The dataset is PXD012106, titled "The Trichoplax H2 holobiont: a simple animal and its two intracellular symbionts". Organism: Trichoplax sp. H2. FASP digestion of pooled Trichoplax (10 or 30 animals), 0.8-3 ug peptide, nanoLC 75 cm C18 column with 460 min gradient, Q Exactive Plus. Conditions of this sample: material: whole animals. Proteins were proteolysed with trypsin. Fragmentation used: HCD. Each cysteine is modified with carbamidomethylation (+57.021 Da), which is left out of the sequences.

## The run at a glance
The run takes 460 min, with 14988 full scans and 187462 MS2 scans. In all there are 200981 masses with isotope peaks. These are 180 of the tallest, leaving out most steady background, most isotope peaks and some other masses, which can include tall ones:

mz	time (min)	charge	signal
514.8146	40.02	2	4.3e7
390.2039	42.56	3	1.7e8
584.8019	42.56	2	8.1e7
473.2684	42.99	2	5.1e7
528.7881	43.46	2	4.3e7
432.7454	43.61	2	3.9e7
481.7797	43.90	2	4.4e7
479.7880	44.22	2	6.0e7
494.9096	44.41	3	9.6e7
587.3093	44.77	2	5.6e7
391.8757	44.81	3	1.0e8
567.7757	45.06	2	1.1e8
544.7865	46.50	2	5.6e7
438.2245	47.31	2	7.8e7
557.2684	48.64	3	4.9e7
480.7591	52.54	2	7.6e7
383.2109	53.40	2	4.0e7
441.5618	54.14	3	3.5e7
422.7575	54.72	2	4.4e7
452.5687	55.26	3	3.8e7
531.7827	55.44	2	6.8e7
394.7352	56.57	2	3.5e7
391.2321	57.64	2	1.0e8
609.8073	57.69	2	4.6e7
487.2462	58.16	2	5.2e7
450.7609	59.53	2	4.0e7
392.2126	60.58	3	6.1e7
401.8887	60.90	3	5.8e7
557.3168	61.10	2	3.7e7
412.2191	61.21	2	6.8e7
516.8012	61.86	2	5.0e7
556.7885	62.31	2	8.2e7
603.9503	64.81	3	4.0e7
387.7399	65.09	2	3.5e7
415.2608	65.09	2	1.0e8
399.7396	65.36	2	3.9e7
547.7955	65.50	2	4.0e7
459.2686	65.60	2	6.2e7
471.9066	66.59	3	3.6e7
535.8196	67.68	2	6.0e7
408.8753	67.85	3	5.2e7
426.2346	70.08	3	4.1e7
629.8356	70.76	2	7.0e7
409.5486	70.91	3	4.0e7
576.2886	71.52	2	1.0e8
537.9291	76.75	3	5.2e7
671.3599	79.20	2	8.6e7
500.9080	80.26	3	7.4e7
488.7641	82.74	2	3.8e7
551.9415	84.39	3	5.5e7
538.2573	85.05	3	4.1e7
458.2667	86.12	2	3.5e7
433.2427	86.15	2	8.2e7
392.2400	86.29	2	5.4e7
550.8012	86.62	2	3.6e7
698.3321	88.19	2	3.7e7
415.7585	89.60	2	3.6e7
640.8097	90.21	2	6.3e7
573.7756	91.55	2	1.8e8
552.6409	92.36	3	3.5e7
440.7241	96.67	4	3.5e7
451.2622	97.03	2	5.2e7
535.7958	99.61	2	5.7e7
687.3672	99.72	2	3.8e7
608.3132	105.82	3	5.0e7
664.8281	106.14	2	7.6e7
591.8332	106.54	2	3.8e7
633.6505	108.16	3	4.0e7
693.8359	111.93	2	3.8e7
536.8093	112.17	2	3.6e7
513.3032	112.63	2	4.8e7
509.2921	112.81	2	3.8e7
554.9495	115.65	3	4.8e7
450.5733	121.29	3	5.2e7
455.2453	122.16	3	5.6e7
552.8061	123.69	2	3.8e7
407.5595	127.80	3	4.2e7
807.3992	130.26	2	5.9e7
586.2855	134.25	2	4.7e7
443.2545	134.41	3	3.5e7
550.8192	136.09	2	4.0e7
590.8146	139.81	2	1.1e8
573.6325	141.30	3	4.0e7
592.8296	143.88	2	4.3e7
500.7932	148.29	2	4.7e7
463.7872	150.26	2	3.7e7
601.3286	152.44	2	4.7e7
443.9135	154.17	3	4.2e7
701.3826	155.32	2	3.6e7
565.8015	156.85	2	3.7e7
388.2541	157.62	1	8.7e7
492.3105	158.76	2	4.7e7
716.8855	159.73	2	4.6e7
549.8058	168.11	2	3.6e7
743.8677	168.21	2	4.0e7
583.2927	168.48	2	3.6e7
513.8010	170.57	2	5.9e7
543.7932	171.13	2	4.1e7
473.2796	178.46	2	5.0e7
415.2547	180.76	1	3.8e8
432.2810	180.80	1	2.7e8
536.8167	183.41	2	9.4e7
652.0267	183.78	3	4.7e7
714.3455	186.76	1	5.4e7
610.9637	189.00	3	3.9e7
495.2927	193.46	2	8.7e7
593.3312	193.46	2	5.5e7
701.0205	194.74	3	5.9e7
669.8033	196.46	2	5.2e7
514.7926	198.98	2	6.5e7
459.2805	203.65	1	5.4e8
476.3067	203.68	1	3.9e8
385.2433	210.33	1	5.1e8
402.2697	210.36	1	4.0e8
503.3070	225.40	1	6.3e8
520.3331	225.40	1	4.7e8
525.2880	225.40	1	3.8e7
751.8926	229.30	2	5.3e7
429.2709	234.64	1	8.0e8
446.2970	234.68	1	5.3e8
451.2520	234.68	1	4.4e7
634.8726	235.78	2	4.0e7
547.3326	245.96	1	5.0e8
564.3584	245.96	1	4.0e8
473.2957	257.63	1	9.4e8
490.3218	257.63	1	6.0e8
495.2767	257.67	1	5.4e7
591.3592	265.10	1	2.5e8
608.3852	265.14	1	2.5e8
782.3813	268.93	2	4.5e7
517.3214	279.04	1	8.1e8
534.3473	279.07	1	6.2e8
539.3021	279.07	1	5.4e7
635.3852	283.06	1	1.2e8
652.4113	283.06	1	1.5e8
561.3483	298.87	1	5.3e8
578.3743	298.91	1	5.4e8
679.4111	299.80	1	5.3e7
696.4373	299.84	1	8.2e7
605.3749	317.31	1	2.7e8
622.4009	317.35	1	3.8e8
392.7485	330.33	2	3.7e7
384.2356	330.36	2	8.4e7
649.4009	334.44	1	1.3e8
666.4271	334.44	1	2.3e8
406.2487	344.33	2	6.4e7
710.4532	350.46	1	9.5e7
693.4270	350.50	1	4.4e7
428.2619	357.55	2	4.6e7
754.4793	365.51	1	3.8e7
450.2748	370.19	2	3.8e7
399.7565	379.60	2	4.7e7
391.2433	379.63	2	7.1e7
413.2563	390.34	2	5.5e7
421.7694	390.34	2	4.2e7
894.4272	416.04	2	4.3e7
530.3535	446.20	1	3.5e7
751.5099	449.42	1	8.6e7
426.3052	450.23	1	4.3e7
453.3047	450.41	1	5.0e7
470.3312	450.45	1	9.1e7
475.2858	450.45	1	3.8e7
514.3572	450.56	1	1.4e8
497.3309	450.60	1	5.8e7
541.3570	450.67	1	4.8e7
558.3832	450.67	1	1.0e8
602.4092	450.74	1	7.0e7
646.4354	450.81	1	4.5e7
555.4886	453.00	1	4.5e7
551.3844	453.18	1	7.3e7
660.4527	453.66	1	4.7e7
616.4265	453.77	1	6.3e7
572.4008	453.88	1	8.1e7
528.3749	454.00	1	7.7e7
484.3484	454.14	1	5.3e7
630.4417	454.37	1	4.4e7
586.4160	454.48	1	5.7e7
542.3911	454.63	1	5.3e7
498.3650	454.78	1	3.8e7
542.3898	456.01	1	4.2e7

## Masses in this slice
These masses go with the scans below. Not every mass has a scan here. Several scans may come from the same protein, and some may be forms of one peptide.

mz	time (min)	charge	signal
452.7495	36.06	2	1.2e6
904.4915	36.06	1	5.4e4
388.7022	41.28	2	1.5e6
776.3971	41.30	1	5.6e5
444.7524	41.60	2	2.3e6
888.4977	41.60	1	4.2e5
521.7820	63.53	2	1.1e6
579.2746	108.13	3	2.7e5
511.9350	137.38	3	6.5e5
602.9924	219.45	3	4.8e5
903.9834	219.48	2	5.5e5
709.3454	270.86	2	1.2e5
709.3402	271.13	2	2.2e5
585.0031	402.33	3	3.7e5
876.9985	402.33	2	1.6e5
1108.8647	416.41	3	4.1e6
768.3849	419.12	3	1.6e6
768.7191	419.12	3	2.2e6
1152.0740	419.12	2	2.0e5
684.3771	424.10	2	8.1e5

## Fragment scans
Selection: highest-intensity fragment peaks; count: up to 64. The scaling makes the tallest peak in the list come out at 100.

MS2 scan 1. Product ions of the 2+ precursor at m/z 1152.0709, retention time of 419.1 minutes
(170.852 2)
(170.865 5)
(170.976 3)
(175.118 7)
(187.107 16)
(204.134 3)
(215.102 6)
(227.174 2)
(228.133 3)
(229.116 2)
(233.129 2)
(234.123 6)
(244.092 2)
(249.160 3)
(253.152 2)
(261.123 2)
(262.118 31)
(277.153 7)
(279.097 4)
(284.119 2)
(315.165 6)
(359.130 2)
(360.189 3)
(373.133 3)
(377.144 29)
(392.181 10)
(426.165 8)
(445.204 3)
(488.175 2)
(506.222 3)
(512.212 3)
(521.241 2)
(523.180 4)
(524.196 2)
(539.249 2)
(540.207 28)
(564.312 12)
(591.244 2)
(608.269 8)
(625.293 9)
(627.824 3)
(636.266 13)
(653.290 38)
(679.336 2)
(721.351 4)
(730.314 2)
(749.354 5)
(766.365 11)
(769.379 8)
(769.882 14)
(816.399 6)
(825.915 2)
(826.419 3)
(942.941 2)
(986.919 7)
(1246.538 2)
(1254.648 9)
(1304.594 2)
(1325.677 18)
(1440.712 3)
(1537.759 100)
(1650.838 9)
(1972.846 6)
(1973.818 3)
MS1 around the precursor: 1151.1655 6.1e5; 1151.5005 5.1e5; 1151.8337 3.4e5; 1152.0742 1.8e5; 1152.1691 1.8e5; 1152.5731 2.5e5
Peak identities: 175.118 y1; 227.174 int(LI); 234.123 a2; 249.160 int(YL-CO); 262.118 b2; 277.153 int(YL); 279.097 int(DY); 359.130 b3-H2O; 377.144 b3; 392.181 int(DYL); 426.165 int(FDY); 512.212 a4; 523.180 b4-NH3; 539.249 int(FDYL); 540.207 b4; 564.312 y4; 625.293 a5; 627.824 y10++; 636.266 b5-NH3; 653.290 b5; 679.336 y5; 749.354 b6-NH3; 769.379 y13++; 769.882 y13++ isotope; 816.399 y6; 1254.648 y10; 1325.677 y11; 1440.712 y12; 1537.759 y13; 1650.838 y14
Top candidate: NFDYLIPDAPELVHDFLER
Posterior probability: 99%
Source protein: Coatomer subunit beta (TRIADDRAFT_22765, B3RRM9, Trichoplax adhaerens)

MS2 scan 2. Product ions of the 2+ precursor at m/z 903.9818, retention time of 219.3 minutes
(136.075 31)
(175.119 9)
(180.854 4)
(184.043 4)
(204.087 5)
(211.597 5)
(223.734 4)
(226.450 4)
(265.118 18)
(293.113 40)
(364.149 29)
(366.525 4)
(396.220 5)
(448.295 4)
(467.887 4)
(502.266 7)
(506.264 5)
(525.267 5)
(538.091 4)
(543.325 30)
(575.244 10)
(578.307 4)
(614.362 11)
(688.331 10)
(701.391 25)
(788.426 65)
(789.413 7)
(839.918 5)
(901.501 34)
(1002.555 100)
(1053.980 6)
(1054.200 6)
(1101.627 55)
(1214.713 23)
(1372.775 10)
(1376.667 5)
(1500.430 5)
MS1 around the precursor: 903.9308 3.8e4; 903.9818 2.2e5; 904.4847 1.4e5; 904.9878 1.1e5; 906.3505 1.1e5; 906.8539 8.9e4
Peak identities: 136.075 immonium Y; 175.119 y1; 265.118 a2; 293.113 b2; 364.149 b3; 543.325 y5; 575.244 b6-H2O; 614.362 y6; 688.331 b7-H2O; 701.391 y7; 788.426 y8; 901.501 y9; 1002.555 y10; 1101.627 y11; 1214.713 y12; 1372.775 y14
Top candidate: YEAAGTLVTLSSAPTAVR
Posterior probability: 99%
Source protein: Coatomer subunit beta (TRIADDRAFT_22765, B3RRM9, Trichoplax adhaerens)

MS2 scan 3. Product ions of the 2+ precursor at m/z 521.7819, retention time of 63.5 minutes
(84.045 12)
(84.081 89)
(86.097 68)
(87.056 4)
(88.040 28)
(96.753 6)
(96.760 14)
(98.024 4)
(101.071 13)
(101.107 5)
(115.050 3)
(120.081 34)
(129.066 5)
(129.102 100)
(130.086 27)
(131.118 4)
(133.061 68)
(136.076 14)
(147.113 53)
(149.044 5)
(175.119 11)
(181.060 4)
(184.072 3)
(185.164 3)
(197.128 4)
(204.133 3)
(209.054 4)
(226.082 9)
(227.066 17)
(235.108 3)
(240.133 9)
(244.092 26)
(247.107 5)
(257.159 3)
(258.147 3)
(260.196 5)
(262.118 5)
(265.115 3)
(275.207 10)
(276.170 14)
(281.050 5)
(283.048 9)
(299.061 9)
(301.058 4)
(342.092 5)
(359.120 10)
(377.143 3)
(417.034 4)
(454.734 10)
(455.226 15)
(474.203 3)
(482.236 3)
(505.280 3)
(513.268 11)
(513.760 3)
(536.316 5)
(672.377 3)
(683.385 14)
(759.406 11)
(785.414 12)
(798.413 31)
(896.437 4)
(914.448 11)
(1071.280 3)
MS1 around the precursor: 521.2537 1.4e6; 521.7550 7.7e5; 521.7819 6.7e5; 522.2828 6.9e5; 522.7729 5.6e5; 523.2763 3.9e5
Peak identities: 84.045 immonium E-H2O; 84.081 immonium K-NH3; 86.097 immonium L/I; 101.071 immonium Q; 101.107 a1; 120.081 immonium F; 129.102 y1-H2O; 130.086 y1-NH3; 136.076 immonium Y; 147.113 y1; 240.133 b2-H2O; 258.147 b2; 260.196 y2; 513.268 precursor-NH3++; 785.414 y6; 896.437 b7; 914.448 y7
Top candidate: KEFQSYIK
Posterior probability: 90%
Source protein: TCTP domain-containing protein (TRIADDRAFT_36985, B3RLY3, Trichoplax adhaerens)

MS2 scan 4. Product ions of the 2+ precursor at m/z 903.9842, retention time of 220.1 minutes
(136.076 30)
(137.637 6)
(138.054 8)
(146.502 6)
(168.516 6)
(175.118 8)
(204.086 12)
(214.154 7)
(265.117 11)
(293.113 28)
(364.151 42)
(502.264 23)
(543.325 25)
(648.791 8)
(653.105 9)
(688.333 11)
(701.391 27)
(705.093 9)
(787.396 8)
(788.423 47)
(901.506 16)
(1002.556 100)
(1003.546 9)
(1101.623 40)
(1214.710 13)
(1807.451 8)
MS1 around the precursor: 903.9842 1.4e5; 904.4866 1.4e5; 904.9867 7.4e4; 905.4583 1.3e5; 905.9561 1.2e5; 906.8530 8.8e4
The same precursor as scan 2. Recurring here: that scan's y1, y5, y7, y8, y9, y10, y11 and y12.
Peak identities: 136.076 immonium Y; 175.118 y1; 265.117 a2; 293.113 b2; 364.151 b3; 543.325 y5; 688.333 b7-H2O; 701.391 y7; 787.396 b8-H2O; 788.423 y8; 901.506 y9; 1002.556 y10; 1101.623 y11; 1214.710 y12
Top candidate: YEAAGTLVTLSSAPTAVR
Posterior probability: 99%
Source protein: Coatomer subunit beta (TRIADDRAFT_22765, B3RRM9, Trichoplax adhaerens)

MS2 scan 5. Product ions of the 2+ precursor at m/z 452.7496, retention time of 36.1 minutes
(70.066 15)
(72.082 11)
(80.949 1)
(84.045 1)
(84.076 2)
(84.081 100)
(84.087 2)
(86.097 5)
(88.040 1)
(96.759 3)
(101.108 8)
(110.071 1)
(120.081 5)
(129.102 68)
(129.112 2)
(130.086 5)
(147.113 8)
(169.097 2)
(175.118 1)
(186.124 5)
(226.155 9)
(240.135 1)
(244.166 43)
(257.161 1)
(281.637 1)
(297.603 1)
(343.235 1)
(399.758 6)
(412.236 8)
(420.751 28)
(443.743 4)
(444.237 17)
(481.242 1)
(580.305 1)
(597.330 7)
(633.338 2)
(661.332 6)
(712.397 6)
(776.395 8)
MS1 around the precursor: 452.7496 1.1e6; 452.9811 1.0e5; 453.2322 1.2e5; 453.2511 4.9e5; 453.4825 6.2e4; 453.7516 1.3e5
Peak identities: 70.066 immonium P; 72.082 immonium V; 84.081 immonium K-NH3; 101.108 a1; 129.102 y1-H2O; 130.086 y1-NH3; 147.113 y1; 169.097 b2-NH3; 186.124 b2; 226.155 y2-H2O; 240.135 b3-NH3; 244.166 y2; 257.161 b3; 281.637 b6++; 343.235 y3; 420.751 precursor-CH4SO++; 443.743 precursor-H2O++; 444.237 precursor-NH3++; 633.338 a7; 661.332 b7; 712.397 y8-CH4SO; 776.395 y8
Top candidate: KGASAM[Oxidation]VPK
Posterior probability: 99%
Source protein: TCTP domain-containing protein (TRIADDRAFT_36985, B3RLY3, Trichoplax adhaerens)

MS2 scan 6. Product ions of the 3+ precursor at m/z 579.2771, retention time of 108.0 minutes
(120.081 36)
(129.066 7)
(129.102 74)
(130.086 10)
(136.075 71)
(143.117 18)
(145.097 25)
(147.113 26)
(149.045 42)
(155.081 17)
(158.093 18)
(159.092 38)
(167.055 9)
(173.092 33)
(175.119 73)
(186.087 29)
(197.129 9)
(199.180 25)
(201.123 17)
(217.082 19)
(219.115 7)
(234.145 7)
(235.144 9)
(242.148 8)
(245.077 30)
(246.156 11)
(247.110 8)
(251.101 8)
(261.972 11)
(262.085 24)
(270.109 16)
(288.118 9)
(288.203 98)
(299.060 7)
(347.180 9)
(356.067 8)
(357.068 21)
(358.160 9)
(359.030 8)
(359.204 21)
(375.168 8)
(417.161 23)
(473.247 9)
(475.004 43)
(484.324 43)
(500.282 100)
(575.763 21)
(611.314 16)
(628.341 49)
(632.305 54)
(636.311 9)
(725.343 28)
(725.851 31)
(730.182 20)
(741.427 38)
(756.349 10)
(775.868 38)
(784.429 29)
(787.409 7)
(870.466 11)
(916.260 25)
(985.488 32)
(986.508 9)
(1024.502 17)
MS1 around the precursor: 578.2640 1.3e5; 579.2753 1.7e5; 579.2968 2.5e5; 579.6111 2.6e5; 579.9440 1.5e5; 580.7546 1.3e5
Peak identities: 136.075 immonium Y; 158.093 a2; 159.092 immonium W; 175.119 y1; 186.087 b2; 270.109 b3-NH3; 359.204 y3; 375.168 int(YNP); 473.247 y4; 575.763 y9++; 632.305 y10++; 636.311 y5; 725.343 y11++; 725.851 y11++ isotope; 775.868 y12++
Top candidate: ANTWLNRDEYNPSR
Posterior probability: 99%
Source protein: Cytochrome P450 (TRIADDRAFT_50444, B3S1D7, Trichoplax adhaerens)

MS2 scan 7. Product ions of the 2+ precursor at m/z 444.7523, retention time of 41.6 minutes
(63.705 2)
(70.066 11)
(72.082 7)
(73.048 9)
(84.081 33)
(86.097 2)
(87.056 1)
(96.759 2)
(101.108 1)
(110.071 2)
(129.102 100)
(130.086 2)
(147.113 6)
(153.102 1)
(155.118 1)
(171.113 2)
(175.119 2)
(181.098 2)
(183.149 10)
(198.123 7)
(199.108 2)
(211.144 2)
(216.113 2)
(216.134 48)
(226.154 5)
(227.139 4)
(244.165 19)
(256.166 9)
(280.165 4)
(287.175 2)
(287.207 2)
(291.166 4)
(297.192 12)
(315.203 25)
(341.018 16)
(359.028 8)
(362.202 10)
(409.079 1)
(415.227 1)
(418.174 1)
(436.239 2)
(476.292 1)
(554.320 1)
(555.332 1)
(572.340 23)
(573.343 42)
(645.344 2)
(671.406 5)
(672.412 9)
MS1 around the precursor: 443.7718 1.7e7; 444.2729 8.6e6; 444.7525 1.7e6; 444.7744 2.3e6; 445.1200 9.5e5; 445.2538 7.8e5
Compared with scan 5, the neutral mass is about 15.99 Da lighter. The peaks in common include scan 5's y1 and y2. Moved by the same mass: scan 5's b7 to 645.344.
Peak identities: 70.066 immonium P; 72.082 immonium V; 84.081 immonium K-NH3; 101.108 a1; 129.102 y1-H2O; 130.086 y1-NH3; 147.113 y1; 226.154 y2-H2O; 227.139 y2-NH3; 244.165 y2; 415.227 b5; 436.239 precursor-NH3++; 645.344 b7
Top candidate: KGASAMVPK
Posterior probability: 90%
Source protein: TCTP domain-containing protein (TRIADDRAFT_36985, B3RLY3, Trichoplax adhaerens)
Another precursor seems to contribute: SKVPIAGSK (2+), giving 216.134 b2; 291.166 y3; 315.203 b3; 362.202 y4; 572.340 y6; 671.406 y7

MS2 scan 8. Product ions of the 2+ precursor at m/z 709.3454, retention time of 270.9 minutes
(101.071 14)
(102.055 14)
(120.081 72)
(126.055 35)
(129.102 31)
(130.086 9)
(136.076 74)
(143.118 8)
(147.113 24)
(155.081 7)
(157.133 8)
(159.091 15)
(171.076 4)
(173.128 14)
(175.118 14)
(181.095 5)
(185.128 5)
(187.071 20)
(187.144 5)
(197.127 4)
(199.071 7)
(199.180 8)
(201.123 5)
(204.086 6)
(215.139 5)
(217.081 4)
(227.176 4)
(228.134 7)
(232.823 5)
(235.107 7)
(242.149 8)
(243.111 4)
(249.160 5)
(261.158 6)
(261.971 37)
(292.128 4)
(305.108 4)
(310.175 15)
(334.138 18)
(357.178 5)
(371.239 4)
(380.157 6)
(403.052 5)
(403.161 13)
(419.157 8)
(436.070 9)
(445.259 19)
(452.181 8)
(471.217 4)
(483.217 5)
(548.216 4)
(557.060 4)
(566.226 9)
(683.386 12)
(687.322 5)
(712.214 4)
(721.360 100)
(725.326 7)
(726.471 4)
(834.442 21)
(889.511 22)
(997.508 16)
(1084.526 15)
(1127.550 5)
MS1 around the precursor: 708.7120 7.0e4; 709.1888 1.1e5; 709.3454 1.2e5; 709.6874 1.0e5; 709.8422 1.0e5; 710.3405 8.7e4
Peak identities: 120.081 immonium F; 136.076 immonium Y; 175.118 y1; 187.071 b2; 235.107 int(FS); 334.138 b3; 403.161 b4-H2O; 566.226 b5-H2O; 721.360 y7; 834.442 y8; 997.508 y9
Top candidate: DAFSYIPFSAGSR
Posterior probability: 90%
Source protein: Cytochrome P450 (TRIADDRAFT_50444, B3S1D7, Trichoplax adhaerens)

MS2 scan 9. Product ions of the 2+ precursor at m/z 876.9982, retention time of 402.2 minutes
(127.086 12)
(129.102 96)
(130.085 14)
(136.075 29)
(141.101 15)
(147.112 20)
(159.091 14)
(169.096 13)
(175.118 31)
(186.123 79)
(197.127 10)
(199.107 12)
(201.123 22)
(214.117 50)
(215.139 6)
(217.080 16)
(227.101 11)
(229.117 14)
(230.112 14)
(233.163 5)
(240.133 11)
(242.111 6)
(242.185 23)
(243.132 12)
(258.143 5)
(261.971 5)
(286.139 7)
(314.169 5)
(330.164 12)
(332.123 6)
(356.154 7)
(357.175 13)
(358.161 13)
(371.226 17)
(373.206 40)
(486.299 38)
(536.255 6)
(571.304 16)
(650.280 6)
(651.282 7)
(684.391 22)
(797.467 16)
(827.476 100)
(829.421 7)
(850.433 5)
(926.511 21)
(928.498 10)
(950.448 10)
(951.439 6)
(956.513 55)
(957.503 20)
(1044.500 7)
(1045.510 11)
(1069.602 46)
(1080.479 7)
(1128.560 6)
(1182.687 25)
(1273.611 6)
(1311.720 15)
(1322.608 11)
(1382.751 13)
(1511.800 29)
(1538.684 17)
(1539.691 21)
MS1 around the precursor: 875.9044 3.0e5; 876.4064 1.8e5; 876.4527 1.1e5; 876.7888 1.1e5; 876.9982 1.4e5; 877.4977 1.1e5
Peak identities: 175.118 y1; 242.185 b2; 314.169 int(AEL); 371.226 b3; 486.299 y4; 571.304 b5; 684.391 b6; 797.467 b7; 827.476 y7; 926.511 b8; 956.513 y8; 1069.602 y9; 1182.687 y10; 1311.720 y11; 1382.751 y12; 1511.800 y13
Top candidate: LKEAELLEPLMPTIR
Posterior probability: 99%
Source protein: Coatomer subunit beta (TRIADDRAFT_22765, B3RRM9, Trichoplax adhaerens)

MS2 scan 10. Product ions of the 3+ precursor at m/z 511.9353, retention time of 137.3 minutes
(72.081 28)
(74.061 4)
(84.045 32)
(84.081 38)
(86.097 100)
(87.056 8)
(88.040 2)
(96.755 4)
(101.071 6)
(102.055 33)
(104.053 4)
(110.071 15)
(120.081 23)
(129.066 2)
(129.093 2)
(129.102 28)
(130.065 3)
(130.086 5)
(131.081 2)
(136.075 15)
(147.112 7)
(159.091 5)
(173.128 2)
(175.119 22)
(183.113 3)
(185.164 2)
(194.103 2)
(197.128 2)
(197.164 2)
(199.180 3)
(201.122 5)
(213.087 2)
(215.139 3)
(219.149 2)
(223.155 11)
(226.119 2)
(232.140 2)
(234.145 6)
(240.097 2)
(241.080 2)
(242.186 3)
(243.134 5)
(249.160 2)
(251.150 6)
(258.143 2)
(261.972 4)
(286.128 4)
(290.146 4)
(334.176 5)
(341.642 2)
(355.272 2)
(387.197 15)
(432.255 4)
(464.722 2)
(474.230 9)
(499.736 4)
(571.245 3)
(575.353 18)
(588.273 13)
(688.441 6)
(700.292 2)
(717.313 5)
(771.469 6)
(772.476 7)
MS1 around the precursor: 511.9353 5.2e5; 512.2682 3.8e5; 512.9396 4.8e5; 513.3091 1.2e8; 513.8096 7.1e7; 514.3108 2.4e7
Peak identities: 84.045 immonium E-H2O; 84.081 immonium K-NH3; 86.097 immonium L/I; 87.056 immonium N; 88.040 immonium D; 102.055 immonium E; 136.075 immonium Y; 175.119 y1; 194.103 y3++; 242.186 b2; 286.128 y5-NH3++; 290.146 y2; 334.176 int(LGY); 355.272 b3; 387.197 y3; 474.230 y4; 571.245 y5-NH3; 575.353 b5; 588.273 y5; 688.441 b6; 700.292 y6-NH3; 717.313 y6
Top candidate: KLLGYLEENSPDR
Posterior probability: 99%
Source protein: TCTP domain-containing protein (TRIADDRAFT_36985, B3RLY3, Trichoplax adhaerens)

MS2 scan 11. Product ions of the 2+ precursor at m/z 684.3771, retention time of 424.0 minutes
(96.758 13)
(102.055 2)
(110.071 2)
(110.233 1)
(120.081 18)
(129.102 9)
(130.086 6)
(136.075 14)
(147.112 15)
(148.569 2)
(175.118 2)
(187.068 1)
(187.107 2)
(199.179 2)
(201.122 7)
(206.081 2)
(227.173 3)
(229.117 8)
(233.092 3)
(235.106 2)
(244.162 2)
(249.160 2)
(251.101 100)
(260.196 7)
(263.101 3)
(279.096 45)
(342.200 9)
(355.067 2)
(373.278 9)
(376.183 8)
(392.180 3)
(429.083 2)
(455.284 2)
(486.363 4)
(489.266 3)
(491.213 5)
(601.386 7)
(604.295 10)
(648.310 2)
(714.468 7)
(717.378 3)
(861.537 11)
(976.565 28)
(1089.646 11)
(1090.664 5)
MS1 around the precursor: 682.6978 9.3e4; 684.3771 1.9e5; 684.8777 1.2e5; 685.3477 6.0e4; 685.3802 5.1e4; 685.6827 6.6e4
Peak identities: 120.081 immonium F; 129.102 y1-H2O; 130.086 y1-NH3; 136.075 immonium Y; 147.112 y1; 199.179 int(IL-CO); 201.122 int(ID-CO); 227.173 int(IL); 229.117 int(ID); 235.106 int(DF-CO); 251.101 a2; 260.196 y2; 263.101 int(DF); 279.096 b2; 342.200 int(LDI); 373.278 y3; 376.183 int(IDF); 392.180 b3; 455.284 int(LDIL); 486.363 y4; 489.266 int(IDFL); 491.213 int(DFLD); 601.386 y5; 714.468 y6; 861.537 y7; 976.565 y8; 1089.646 y9
Top candidate: DYIDFLDILIK
Posterior probability: 99%
Source protein: Cytochrome P450 (TRIADDRAFT_50444, B3S1D7, Trichoplax adhaerens)

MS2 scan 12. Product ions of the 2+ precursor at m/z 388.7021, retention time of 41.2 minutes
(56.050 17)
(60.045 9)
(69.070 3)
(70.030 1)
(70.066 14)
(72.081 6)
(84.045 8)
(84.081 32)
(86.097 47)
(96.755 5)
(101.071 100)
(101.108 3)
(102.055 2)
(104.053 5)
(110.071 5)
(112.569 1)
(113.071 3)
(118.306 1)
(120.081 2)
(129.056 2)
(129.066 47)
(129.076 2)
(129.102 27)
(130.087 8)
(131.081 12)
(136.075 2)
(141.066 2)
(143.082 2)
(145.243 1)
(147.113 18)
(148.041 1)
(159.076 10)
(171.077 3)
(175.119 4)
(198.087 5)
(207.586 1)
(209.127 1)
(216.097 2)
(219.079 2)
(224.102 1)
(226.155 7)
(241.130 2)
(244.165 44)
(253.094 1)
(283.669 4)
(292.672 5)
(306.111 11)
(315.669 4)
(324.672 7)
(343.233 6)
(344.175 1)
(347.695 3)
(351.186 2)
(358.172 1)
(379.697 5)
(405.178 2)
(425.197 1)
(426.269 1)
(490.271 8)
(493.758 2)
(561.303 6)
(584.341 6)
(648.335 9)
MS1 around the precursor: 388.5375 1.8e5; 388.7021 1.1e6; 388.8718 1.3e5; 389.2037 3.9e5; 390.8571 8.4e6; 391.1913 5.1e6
Against scan 5, the neutral mass is about 128.10 Da lighter. Recurring here: scan 5's y1, y2 and y3. Shifted by that mass: scan 5's b3 to 129.066 (b2 here).
Peak identities: 60.045 immonium S; 70.066 immonium P; 72.081 immonium V; 84.081 immonium K-NH3; 101.071 a2; 101.108 immonium K; 104.053 immonium M; 129.066 b2; 129.102 y1-H2O; 130.087 y1-NH3; 131.081 int(AS-CO); 141.066 int(AS-H2O); 147.113 y1; 159.076 int(AS); 198.087 b3-H2O; 216.097 b3; 219.079 int(AM[Oxidation]); 226.155 y2-H2O; 244.165 y2; 292.672 y6-CH4SO++; 306.111 int(SAM[Oxidation]); 315.669 y6-H2O++; 324.672 y6++; 343.233 y3; 351.186 y7-H2O++; 379.697 precursor-H2O++; 405.178 int(SAM[Oxidation]V); 426.269 y4-CH4SO; 490.271 y4; 561.303 y5; 584.341 y6-CH4SO; 648.335 y6
Top candidate: GASAM[Oxidation]VPK
Posterior probability: 99%
Source protein: TCTP domain-containing protein (TRIADDRAFT_36985, B3RLY3, Trichoplax adhaerens)

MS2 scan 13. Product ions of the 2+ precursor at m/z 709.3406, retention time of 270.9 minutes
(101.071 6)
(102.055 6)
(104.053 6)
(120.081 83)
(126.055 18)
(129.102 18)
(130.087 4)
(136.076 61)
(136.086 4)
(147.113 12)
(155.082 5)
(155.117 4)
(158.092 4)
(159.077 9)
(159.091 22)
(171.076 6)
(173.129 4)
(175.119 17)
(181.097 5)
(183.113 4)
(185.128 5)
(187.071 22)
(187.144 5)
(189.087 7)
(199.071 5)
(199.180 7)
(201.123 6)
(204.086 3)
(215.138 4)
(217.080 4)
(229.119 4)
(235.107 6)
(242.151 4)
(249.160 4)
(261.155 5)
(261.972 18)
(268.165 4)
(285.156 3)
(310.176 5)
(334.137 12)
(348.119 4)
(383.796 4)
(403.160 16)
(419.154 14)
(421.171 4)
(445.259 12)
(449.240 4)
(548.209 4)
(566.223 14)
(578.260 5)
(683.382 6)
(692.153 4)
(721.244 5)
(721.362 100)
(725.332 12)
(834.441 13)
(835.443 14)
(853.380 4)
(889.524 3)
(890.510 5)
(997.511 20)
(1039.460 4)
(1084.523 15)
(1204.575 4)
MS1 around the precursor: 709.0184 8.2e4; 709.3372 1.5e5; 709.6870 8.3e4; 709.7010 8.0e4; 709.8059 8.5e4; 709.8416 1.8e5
Same precursor as scan 8 and at about the same time. Recurring here: scan 8's b2, b3, y1, y7, y8 and y9.
Peak identities: 120.081 immonium F; 136.076 immonium Y; 158.092 y1-NH3; 159.077 a2; 175.119 y1; 187.071 b2; 235.107 int(FS); 334.137 b3; 403.160 b4-H2O; 421.171 b4; 566.223 b5-H2O; 721.362 y7; 834.441 y8; 997.511 y9
Top candidate: DAFSYIPFSAGSR
Posterior probability: 99%
Source protein: Cytochrome P450 (TRIADDRAFT_50444, B3S1D7, Trichoplax adhaerens)

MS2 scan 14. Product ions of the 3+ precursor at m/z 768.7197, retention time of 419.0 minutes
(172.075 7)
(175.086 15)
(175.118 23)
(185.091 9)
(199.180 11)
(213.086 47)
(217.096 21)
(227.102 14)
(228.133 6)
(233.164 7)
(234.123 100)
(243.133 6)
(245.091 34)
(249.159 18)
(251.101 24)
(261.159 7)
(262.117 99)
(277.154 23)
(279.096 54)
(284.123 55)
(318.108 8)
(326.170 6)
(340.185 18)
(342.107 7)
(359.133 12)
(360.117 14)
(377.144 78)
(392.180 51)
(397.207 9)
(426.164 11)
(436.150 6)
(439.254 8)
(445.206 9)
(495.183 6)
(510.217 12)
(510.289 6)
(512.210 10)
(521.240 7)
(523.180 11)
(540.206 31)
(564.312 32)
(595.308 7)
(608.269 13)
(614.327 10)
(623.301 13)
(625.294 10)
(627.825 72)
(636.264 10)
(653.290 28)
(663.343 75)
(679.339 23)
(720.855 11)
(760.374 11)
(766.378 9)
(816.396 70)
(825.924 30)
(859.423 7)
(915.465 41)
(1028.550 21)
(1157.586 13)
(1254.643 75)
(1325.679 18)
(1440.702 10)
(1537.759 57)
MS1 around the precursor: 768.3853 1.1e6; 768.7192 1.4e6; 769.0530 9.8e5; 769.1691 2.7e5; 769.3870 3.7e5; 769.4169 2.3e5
Peak identities: 175.118 y1; 185.091 int(PD-CO); 213.086 int(PD); 227.102 int(PE); 233.164 int(FL-CO); 234.123 a2; 243.133 int(EL); 245.091 b2-NH3; 249.159 int(YL-CO); 251.101 int(DY-CO); 261.159 int(FL); 262.117 b2; 277.154 int(YL); 279.096 int(DY); 284.123 int(PDA); 326.170 int(IPD); 340.185 int(PEL); 359.133 b3-H2O; 360.117 b3-NH3; 377.144 b3; 392.180 int(DYL); 397.207 int(IPDA); 426.164 int(FDY); 439.254 int(LIPD); 510.217 int(PDAPE); 512.210 a4; 523.180 b4-NH3; 540.206 b4; 564.312 y4; 623.301 int(PDAPEL); 625.294 a5; 627.825 y10++; 636.264 b5-NH3; 653.290 b5; 663.343 y11++; 679.339 y5; 720.855 y12++; 760.374 y13-H2O++; 766.378 b6; 816.396 y6; 825.924 y14++; 915.465 y7; 1028.550 y8; 1157.586 y9; 1254.643 y10; 1325.679 y11; 1440.702 y12; 1537.759 y13
Top candidate: NFDYLIPDAPELVHDFLER via the M+1 peak
Posterior probability: 99%
Source protein: Coatomer subunit beta (TRIADDRAFT_22765, B3RRM9, Trichoplax adhaerens)

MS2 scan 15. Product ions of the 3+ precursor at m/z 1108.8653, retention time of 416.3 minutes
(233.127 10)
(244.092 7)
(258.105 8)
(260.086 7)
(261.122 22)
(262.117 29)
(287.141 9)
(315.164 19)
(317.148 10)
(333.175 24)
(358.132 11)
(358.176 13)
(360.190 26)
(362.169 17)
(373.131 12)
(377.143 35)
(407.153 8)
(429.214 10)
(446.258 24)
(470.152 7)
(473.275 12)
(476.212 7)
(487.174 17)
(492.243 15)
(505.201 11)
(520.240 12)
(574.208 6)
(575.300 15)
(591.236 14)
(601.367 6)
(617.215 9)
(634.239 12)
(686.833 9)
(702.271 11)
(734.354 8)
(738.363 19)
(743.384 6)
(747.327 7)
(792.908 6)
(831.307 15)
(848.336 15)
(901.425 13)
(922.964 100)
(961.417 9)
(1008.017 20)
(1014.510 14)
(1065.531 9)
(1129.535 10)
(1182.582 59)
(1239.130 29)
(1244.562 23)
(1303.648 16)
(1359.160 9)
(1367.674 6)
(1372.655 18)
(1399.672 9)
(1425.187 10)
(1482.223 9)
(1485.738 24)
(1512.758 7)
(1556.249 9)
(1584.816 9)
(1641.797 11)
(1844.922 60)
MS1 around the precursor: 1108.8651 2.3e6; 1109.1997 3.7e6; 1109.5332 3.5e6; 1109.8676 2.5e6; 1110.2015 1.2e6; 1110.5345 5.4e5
Peak identities: 233.127 int(PY-CO); 244.092 int(DQ); 258.105 int(QE); 260.086 int(SDG); 261.122 int(PY); 262.117 int(FN); 315.164 y3-H2O; 333.175 y3; 358.132 int(NDQ); 360.190 int(PYV); 362.169 b3; 373.131 int(DQE); 377.143 int(FND); 407.153 int(FSDG); 446.258 y4; 473.275 int(IPYV); 476.212 b4; 487.174 int(NDQE); 505.201 int(FNDQ); 574.208 b5-NH3; 575.300 y5; 591.236 b5; 601.367 int(PYVLK); 686.833 y11++; 702.271 b6-NH3; 738.363 y6; 792.908 y13++; 831.307 b7-NH3; 848.336 b7; 901.425 y7; 922.964 y15++; 961.417 b8; 1008.017 y17++; 1014.510 y8; 1065.531 y18++; 1129.535 y9; 1182.582 y20++; 1239.130 y21++; 1244.562 y10; 1303.648 y22++; 1359.160 y23-NH3++; 1367.674 y23++; 1372.655 y11; 1425.187 y24++; 1485.738 y12; 1584.816 y13; 1844.922 y15
Top candidate: DVFNDQEIFSDGIPYVLKDDLYYEIEGK
Posterior probability: 99%
Source protein: TCTP domain-containing protein (TRIADDRAFT_36985, B3RLY3, Trichoplax adhaerens)

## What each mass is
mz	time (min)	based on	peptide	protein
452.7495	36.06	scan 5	KGASAM[Oxidation]VPK	TCTP domain-containing protein (B3RLY3)
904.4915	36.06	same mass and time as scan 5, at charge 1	KGASAM[Oxidation]VPK	TCTP domain-containing protein (B3RLY3)
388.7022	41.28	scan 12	GASAM[Oxidation]VPK	TCTP domain-containing protein (B3RLY3)
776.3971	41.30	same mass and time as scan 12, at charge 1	GASAM[Oxidation]VPK	TCTP domain-containing protein (B3RLY3)
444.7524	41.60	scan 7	KGASAMVPK	TCTP domain-containing protein (B3RLY3)
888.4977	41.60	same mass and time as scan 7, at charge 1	KGASAMVPK	TCTP domain-containing protein (B3RLY3)
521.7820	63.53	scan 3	KEFQSYIK	TCTP domain-containing protein (B3RLY3)
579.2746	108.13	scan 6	ANTWLNRDEYNPSR	Cytochrome P450 (B3S1D7)
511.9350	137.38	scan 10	KLLGYLEENSPDR	TCTP domain-containing protein (B3RLY3)
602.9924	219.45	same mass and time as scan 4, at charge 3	YEAAGTLVTLSSAPTAVR	Coatomer subunit beta (B3RRM9)
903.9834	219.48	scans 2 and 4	YEAAGTLVTLSSAPTAVR	Coatomer subunit beta (B3RRM9)
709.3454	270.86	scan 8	DAFSYIPFSAGSR	Cytochrome P450 (B3S1D7)
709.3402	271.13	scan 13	DAFSYIPFSAGSR	Cytochrome P450 (B3S1D7)
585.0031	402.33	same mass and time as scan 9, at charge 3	LKEAELLEPLMPTIR	Coatomer subunit beta (B3RRM9)
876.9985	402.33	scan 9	LKEAELLEPLMPTIR	Coatomer subunit beta (B3RRM9)
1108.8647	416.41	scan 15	DVFNDQEIFSDGIPYVLKDDLYYEIEGK	TCTP domain-containing protein (B3RLY3)
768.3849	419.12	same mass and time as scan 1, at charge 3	NFDYLIPDAPELVHDFLER	Coatomer subunit beta (B3RRM9)
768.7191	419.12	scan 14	NFDYLIPDAPELVHDFLER via the M+1 peak	Coatomer subunit beta (B3RRM9)
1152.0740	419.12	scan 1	NFDYLIPDAPELVHDFLER	Coatomer subunit beta (B3RRM9)
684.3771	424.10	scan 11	DYIDFLDILIK	Cytochrome P450 (B3S1D7)

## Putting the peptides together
- Scans 1, 2, 4, 9 and 14: 3 peptides of Coatomer subunit beta (TRIADDRAFT_22765, B3RRM9, Trichoplax adhaerens). These scans cover residues 128-142, 166-184 and 263-280 of its 960 residues.
- Scans 3, 5, 7, 10, 12 and 15: 5 peptides of TCTP domain-containing protein (TRIADDRAFT_36985, B3RLY3, Trichoplax adhaerens). These scans cover residues 6-33, 83-90, 95-107 and 113-121 of its 169 residues.
- Scans 6, 8, 11 and 13: 3 peptides of Cytochrome P450 (TRIADDRAFT_50444, B3S1D7, Trichoplax adhaerens). These scans cover residues 254-264, 388-401 and 411-423 of its 477 residues.